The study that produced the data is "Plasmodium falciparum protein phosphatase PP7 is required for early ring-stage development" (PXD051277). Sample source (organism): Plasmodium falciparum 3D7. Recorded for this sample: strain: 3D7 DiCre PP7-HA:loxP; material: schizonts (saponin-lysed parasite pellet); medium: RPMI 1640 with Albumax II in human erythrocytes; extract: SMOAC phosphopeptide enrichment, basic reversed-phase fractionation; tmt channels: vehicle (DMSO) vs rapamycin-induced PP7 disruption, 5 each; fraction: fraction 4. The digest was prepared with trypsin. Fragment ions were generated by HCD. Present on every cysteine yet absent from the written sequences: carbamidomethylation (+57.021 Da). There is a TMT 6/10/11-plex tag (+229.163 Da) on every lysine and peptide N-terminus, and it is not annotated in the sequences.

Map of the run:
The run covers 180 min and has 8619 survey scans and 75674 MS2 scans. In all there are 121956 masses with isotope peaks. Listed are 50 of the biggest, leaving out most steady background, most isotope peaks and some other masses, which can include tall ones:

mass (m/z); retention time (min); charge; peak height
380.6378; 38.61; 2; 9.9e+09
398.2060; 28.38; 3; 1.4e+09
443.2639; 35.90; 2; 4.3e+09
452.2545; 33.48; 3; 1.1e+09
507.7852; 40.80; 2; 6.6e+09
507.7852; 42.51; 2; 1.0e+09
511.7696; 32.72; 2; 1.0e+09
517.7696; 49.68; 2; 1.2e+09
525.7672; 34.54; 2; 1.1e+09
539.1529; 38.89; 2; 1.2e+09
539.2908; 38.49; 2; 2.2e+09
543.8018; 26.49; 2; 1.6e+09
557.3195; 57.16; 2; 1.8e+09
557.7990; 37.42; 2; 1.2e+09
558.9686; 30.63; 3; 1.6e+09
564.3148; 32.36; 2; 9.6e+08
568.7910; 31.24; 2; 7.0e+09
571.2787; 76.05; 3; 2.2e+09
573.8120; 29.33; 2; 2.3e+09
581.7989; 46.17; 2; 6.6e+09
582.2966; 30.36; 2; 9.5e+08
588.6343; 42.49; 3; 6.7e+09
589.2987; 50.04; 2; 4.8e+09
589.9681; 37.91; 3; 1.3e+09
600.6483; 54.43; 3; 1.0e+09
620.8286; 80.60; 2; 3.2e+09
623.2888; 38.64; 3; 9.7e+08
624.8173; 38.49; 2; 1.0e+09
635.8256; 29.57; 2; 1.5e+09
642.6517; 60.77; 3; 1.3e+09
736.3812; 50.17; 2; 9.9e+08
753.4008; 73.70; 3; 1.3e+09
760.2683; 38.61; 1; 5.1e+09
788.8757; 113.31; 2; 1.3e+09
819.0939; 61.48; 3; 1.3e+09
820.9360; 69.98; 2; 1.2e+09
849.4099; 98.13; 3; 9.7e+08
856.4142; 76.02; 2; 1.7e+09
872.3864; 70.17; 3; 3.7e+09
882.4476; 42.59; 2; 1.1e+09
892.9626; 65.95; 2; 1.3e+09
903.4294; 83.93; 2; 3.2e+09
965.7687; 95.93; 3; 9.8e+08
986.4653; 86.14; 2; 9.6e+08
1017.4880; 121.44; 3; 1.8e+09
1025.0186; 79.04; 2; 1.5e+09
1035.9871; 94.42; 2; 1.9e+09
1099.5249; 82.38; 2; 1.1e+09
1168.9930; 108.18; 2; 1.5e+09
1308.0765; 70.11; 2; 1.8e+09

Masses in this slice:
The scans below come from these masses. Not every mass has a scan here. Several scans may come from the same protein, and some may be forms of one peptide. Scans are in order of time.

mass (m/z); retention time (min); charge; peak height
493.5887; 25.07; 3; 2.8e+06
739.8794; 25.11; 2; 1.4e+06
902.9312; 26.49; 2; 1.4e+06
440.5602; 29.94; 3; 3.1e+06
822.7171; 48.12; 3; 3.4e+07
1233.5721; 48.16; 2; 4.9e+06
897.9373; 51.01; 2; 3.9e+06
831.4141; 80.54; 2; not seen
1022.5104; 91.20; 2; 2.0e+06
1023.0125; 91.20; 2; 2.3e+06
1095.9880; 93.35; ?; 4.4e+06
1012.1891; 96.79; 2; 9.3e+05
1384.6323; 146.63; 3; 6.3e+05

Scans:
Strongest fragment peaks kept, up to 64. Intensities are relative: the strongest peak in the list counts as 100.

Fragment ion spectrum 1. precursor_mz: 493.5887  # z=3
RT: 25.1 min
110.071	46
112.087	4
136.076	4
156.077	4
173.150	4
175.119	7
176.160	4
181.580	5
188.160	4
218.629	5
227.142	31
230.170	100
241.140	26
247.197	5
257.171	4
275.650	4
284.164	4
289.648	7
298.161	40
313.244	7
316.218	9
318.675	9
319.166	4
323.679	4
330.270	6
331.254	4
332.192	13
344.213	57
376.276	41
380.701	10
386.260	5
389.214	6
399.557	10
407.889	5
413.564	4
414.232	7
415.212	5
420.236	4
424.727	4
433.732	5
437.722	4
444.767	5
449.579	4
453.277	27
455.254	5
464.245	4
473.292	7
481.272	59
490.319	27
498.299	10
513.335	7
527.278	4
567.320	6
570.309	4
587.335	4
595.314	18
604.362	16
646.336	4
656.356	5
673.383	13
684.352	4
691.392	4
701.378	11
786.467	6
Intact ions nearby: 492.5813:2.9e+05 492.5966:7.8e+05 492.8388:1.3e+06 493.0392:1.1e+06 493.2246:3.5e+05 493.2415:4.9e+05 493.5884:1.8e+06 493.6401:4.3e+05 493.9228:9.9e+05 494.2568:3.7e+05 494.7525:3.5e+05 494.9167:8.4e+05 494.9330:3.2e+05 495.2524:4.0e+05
Ion assignments: 230.170 [tag ion], 481.272 [b(2)], 344.213 [b(1)], 110.071 [imm(H)], 376.276 [y(1)], 298.161 [b(3)²⁺], 453.277 [a(2)], 490.319 [y(2)], 241.140 [b(2)²⁺], 595.314 [b(3)], 604.362 [y(3)], 673.383 [y(4)-H3PO4], 316.218 [a(1)], 473.292 [y(2)-NH3], 289.648 [b(3)-NH3²⁺], 389.214 [b(5)-H3PO4²⁺], 567.320 [a(3)], 786.467 [y(5)-H3PO4], 587.335 [y(3)-NH3], 464.245 [b(2)-NH3]
Rank 1: NHNLS(ph)NNK - 0.99

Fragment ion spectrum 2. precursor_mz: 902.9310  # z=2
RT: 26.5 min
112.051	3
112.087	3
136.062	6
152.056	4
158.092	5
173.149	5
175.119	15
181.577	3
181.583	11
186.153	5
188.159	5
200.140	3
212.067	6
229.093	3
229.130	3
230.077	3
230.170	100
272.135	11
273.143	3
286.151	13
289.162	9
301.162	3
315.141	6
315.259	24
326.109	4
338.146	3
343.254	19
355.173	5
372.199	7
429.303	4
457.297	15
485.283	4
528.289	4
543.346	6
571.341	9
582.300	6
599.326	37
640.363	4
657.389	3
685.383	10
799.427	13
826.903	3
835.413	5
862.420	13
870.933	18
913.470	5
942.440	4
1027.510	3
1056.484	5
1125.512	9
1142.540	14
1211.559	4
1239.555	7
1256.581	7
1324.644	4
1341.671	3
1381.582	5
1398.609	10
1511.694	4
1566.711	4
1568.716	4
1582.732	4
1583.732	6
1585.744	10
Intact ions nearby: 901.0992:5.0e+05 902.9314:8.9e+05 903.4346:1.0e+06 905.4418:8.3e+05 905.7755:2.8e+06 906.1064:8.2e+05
Ion assignments: 230.170 [tag ion], 599.326 [y(5)-CH4SO], 315.259 [a(1)], 343.254 [b(1)], 870.933 [precursor-CH4SO²⁺], 457.297 [b(2)], 175.119 [y(1)], 1142.540 [b(8)], 799.427 [b(5)], 272.135 [y(2)-NH3], 1398.609 [y(12)-CH4SO], 685.383 [b(4)], 1125.512 [b(8)-NH3], 571.341 [b(3)], 289.162 [y(2)], 1256.581 [b(9)], 372.199 [y(3)-CH4SO], 1239.555 [b(9)-NH3], 543.346 [a(3)], 913.470 [b(6)], 158.092 [y(1)-NH3], 1056.484 [y(9)-CH4SO], 942.440 [y(8)-CH4SO], 485.283 [y(4)-CH4SO], 429.303 [a(2)], 112.087 [imm(R-NH3)], 1027.510 [b(7)], 657.389 [a(4)]
Rank 1: INNNNNNDNIM(ox)NR - 0.99

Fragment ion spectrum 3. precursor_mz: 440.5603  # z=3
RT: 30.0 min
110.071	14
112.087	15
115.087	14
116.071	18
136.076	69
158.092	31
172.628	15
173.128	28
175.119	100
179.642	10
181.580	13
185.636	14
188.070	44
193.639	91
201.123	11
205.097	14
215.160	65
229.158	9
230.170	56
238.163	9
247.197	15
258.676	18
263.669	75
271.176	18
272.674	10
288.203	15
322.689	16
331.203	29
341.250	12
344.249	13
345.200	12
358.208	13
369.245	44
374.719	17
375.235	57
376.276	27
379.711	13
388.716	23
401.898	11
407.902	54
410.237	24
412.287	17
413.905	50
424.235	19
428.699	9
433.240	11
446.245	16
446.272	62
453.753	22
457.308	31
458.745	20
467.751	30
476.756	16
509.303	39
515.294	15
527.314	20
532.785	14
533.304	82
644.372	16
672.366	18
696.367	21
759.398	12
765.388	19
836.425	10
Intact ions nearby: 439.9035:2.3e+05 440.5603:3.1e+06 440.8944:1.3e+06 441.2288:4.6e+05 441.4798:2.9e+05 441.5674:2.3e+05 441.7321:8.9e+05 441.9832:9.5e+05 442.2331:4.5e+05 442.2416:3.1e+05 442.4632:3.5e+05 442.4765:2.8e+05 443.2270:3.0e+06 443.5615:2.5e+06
Ion assignments: 175.119 [y(1)], 193.639 [b(1)²⁺], 533.304 [y(5)], 263.669 [b(3)-H3PO4²⁺], 136.076 [imm(Y)], 446.272 [y(4)], 375.235 [y(3)], 230.170 [tag ion], 407.902 [precursor-H3PO4³⁺], 457.308 [b(2)], 158.092 [y(1)-NH3], 467.751 [b(7)-H3PO4²⁺], 173.128 [SI-CO internal], 388.716 [b(5)-H3PO4²⁺], 696.367 [y(6)], 765.388 [y(7)-H3PO4], 424.235 [b(6)-H3PO4²⁺], 271.176 [y(2)-NH3], 112.087 [imm(R-NH3)], 288.203 [y(2)], 515.294 [y(5)-H2O], 358.208 [y(3)-NH3], 345.200 [b(4)-H3PO4²⁺], 201.123 [SI internal], 836.425 [y(8)-H3PO4], 428.699 [b(5)-H2O²⁺], 229.158 [b(2)²⁺]
Rank 1: RAS(ph)YSASIR - 0.99

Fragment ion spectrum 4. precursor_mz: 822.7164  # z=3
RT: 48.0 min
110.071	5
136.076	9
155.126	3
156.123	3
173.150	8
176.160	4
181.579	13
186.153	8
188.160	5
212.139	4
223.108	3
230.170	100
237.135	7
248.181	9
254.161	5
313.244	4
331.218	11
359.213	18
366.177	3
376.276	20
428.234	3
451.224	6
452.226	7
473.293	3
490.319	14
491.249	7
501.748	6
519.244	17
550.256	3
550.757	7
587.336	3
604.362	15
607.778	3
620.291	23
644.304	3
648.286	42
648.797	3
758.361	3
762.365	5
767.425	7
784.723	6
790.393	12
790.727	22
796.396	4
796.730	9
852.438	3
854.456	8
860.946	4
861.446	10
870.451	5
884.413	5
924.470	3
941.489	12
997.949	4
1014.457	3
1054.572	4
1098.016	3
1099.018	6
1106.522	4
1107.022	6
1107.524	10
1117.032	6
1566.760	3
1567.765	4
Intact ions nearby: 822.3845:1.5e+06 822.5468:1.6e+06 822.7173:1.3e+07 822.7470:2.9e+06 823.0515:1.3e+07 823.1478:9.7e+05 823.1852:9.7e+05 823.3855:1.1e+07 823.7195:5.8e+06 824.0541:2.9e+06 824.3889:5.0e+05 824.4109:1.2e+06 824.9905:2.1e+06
Ion assignments: 230.170 [tag ion], 648.286 [b(3)], 620.291 [a(3)], 376.276 [y(1)], 359.213 [b(1)], 519.244 [b(2)], 604.362 [y(3)], 490.319 [y(2)], 941.489 [y(6)], 331.218 [a(1)], 136.076 [imm(Y)], 854.456 [y(5)], 491.249 [a(2)], 767.425 [y(4)], 451.224 [b(5)²⁺], 884.413 [b(5)-NH3], 254.161 [PR internal], 1054.572 [y(7)], 860.946 [y(13)-H3PO4²⁺], 587.336 [y(3)-NH3], 924.470 [y(6)-NH3], 473.293 [y(2)-NH3], 550.256 [b(7)-H3PO4²⁺]
Rank 1: ECEPRES(ph)NTLSSYNNK - 0.95

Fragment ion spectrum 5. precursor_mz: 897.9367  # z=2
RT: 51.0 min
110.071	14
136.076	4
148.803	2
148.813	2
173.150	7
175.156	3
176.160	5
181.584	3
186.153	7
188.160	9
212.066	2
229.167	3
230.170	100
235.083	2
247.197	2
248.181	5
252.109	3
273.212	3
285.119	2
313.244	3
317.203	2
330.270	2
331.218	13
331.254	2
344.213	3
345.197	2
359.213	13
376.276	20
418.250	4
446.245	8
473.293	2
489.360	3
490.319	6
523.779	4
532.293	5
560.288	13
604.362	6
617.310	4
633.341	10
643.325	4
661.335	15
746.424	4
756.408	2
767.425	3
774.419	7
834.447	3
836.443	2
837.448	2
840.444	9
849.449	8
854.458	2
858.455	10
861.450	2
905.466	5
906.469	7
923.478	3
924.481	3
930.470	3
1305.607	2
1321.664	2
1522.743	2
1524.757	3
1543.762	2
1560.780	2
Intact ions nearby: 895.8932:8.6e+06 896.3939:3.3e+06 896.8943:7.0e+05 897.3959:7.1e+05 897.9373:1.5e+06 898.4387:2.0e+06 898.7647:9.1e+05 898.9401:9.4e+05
Compared with scan 4, this peptide measures about 671.27 Da lighter. The peaks in common include scan 4's b(1), y(1), y(2), y(3) and y(4).
Ion assignments: 230.170 [tag ion], 376.276 [y(1)], 661.335 [b(4)], 359.213 [b(1)], 331.218 [a(1)], 560.288 [b(3)], 633.341 [a(4)], 446.245 [b(2)], 774.419 [b(5)], 490.319 [y(2)], 604.362 [y(3)], 532.293 [a(3)], 643.325 [b(4)-H2O], 418.250 [a(2)], 746.424 [a(5)], 136.076 [imm(Y)], 767.425 [y(4)], 923.478 [y(6)-H3PO4], 930.470 [b(7)-H3PO4], 861.450 [b(6)], 756.408 [b(5)-H2O], 836.443 [y(5)-H3PO4], 473.293 [y(2)-NH3]
Rank 1: ESNTLSS(ph)YNNK - 0.70 / ESNTLS(ph)SYNNK - 0.30
The fragments leave the site open.

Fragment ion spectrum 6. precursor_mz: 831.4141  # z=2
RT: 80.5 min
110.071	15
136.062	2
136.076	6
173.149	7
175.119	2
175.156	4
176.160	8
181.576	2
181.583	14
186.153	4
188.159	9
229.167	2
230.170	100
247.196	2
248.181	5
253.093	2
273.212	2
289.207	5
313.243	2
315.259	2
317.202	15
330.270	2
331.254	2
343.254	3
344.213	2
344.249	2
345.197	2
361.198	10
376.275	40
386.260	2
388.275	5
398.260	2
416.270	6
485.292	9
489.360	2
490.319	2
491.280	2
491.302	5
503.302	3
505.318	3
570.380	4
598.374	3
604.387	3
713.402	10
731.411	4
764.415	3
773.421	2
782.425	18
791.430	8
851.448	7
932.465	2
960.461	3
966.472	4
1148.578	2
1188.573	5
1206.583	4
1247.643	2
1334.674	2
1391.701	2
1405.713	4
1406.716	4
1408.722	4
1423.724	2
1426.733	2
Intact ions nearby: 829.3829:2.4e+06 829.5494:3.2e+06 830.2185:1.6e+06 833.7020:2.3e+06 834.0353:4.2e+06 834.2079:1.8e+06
Ion assignments: 230.170 [tag ion], 376.275 [y(1)], 782.425 [precursor-H3PO4²⁺], 317.202 [b(1)], 713.402 [b(5)-H3PO4], 485.292 [b(3)-H3PO4], 851.448 [y(5)], 416.270 [b(2)], 1188.573 [b(9)-H3PO4], 289.207 [a(1)], 388.275 [a(2)], 491.302 [y(2)], 966.472 [y(6)], 960.461 [b(7)-H3PO4], 598.374 [b(4)-H3PO4], 764.415 [y(4)], 604.387 [y(3)], 1148.578 [y(8)-H3PO4], 1247.643 [y(9)-H3PO4], 398.260 [b(2)-H2O]
Rank 1: SVS(ph)IDSCIDK - 0.95

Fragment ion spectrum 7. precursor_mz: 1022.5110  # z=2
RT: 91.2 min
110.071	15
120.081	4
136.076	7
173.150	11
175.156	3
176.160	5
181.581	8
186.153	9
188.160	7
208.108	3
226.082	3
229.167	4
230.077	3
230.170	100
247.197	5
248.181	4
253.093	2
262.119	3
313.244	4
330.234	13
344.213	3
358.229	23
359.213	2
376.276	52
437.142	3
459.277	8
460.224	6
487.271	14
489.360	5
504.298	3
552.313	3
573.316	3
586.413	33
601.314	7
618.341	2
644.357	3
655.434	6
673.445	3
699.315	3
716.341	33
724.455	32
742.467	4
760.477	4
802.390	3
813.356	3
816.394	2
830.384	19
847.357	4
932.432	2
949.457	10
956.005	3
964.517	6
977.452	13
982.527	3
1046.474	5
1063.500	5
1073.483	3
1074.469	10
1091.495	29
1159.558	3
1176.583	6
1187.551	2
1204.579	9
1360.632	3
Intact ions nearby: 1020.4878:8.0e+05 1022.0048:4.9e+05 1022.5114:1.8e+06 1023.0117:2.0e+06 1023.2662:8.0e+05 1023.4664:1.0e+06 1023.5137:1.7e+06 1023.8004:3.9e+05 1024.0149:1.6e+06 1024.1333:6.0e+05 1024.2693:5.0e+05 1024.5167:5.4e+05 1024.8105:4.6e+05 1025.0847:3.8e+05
Ion assignments: 230.170 [tag ion], 376.276 [y(1)], 586.413 [y(3)], 716.341 [b(4)], 1091.495 [b(7)], 358.229 [b(1)], 830.384 [b(5)], 487.271 [b(2)], 330.234 [a(1)], 977.452 [b(6)], 949.457 [a(6)], 1074.469 [b(7)-NH3], 1204.579 [b(8)], 459.277 [a(2)], 601.314 [b(3)], 1176.583 [a(8)], 655.434 [y(4)-H2O], 1063.500 [a(7)], 489.360 [y(2)], 742.467 [y(5)-H3PO4], 120.081 [imm(F)], 1073.483 [b(7)-H2O], 573.316 [a(3)], 813.356 [b(5)-NH3], 673.445 [y(4)], 1360.632 [b(10)-H3PO4], 230.077 [ND internal], 699.315 [b(4)-NH3], 262.119 [NF internal], 802.390 [a(5)], 1187.551 [b(8)-NH3]
Rank 1: QENDNFNIS(ph)SPLK - 0.75 / QENDNFNISS(ph)PLK - 0.25
The fragments leave the site open.

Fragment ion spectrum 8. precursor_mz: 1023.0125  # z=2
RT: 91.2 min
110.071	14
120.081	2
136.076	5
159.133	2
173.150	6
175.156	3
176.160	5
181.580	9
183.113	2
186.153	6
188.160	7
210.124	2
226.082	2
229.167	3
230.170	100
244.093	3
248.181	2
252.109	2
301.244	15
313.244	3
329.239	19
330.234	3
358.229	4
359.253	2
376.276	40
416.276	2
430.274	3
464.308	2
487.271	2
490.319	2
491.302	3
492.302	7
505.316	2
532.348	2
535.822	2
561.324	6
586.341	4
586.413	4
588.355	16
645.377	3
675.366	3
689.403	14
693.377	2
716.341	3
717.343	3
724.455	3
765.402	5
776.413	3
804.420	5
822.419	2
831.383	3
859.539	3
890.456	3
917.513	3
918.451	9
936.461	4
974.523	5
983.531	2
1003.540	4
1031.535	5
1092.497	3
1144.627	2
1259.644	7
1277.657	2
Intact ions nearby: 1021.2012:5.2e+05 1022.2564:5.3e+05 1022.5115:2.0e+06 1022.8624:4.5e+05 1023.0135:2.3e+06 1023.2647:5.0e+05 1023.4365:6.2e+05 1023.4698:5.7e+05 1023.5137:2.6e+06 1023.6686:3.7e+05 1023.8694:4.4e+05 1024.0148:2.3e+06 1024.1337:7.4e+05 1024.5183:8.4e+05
Ion assignments: 230.170 [tag ion], 376.276 [y(1)], 329.239 [b(1)], 301.244 [a(1)], 918.451 [b(6)-H2O], 492.302 [b(2)], 1259.644 [b(9)-H2O], 561.324 [b(3)-H2O], 1031.535 [b(7)-H2O], 136.076 [imm(Y)], 936.461 [b(6)], 675.366 [b(4)-H2O], 1144.627 [b(8)-H2O], 693.377 [b(4)], 1277.657 [b(9)], 359.253 [y(1)-NH3], 490.319 [y(2)], 822.419 [b(5)], 464.308 [a(2)]
Rank 1: VYSNENIIDT(ph)PNK - 0.25 / QENDNFNISS(ph)PLK at M+1 - 0.20 / QENDNFNIS(ph)SPLK at M+1 - 0.15

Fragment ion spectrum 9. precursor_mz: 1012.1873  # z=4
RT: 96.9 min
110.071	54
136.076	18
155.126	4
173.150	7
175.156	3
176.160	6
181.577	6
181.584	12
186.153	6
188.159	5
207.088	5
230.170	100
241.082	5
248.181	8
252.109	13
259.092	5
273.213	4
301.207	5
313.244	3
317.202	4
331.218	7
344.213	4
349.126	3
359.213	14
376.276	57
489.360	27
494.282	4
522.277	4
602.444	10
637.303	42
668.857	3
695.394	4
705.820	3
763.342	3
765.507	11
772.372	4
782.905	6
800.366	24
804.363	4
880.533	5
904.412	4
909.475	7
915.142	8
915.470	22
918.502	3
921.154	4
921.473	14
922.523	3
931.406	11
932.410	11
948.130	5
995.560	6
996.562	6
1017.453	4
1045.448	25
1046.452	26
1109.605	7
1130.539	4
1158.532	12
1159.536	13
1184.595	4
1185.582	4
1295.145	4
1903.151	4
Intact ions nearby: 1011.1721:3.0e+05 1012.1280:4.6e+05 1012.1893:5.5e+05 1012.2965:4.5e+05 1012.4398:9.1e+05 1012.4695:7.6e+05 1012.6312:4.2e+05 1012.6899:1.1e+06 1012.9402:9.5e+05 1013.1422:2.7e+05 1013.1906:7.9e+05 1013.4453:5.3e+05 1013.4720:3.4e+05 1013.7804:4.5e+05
Ion assignments: 230.170 [tag ion], 376.276 [y(1)], 110.071 [imm(H)], 637.303 [b(3)], 489.360 [y(2)], 1046.452 [b(6) M+1], 1045.448 [b(6)], 800.366 [b(4)], 136.076 [imm(Y)], 359.213 [b(1)], 252.109 [HN internal], 1159.536 [b(7) M+1], 1158.532 [b(7)], 932.410 [b(5) M+1], 765.507 [y(4)], 931.406 [b(5)], 602.444 [y(3)], 1109.605 [y(7)], 331.218 [a(1)], 996.562 [y(6) M+1], 995.560 [y(6)], 880.533 [y(5)], 259.092 [EE internal], 241.082 [EE-H2O internal], 1017.453 [a(6)], 772.372 [a(4)], 1130.539 [a(7)], 494.282 [a(2)], 522.277 [b(2)]
Rank 1: EYDYMNLHNNM(ox)LSEEM(ox)QS(ph)DNHNDDYIIK - 0.50 / EYDYMNLHNNM(ox)LS(ph)EEM(ox)QSDNHNDDYIIK - 0.45
The fragments leave the site open.

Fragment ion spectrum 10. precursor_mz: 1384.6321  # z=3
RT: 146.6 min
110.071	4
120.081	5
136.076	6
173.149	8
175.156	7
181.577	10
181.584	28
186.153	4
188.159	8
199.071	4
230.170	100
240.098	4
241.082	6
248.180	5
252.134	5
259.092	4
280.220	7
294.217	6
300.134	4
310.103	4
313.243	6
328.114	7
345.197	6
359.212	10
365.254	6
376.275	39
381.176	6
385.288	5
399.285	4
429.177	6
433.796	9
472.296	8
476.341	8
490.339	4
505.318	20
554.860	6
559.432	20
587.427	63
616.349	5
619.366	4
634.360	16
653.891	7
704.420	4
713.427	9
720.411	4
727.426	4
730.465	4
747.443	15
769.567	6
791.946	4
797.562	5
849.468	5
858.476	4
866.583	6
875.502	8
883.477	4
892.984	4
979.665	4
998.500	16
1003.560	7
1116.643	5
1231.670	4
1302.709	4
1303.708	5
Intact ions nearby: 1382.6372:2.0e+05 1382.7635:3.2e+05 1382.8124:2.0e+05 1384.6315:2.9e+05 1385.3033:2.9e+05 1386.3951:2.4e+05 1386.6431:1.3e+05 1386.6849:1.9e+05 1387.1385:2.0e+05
Ion assignments: -
Rank 1: no confident match

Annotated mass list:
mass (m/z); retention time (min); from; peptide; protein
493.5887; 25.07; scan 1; NHNLS(ph)NNK; NE-rich protein (Q8IBL5)
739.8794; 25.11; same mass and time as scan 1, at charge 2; NHNLS(ph)NNK; NE-rich protein (Q8IBL5)
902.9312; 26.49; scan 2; INNNNNNDNIM(ox)NR; NE-rich protein (Q8IBL5)
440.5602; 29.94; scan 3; RAS(ph)YSASIR; NE-rich protein (Q8IBL5)
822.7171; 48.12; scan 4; ECEPRES(ph)NTLSSYNNK; NE-rich protein (Q8IBL5)
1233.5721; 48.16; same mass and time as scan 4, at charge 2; ECEPRES(ph)NTLSSYNNK; NE-rich protein (Q8IBL5)
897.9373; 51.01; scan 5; ESNTLSS(ph)YNNK (site uncertain); NE-rich protein (Q8IBL5)
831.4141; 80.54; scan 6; SVS(ph)IDSCIDK; NE-rich protein (Q8IBL5)
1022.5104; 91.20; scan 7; QENDNFNIS(ph)SPLK (site uncertain); NE-rich protein (Q8IBL5)
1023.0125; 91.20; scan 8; VYSNENIIDT(ph)PNK (only a guess); Uncharacterized protein (Q8IIF6), if the peptide is right
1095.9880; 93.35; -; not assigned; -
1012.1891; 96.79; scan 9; EYDYMNLHNNM(ox)LSEEM(ox)QS(ph)DNHNDDYIIK (site uncertain); NE-rich protein (Q8IBL5)
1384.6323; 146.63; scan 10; not assigned; -

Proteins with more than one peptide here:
- Scans 1, 2, 3, 4, 5, 6, 7 and 9: 8 peptides of NE-rich protein (PF3D7_0723800, Q8IBL5). These scans cover residues 504-513, 544-556, 601-628, 848-856, 1274-1289, 1765-1777 and 1824-1831 of its 2190 residues.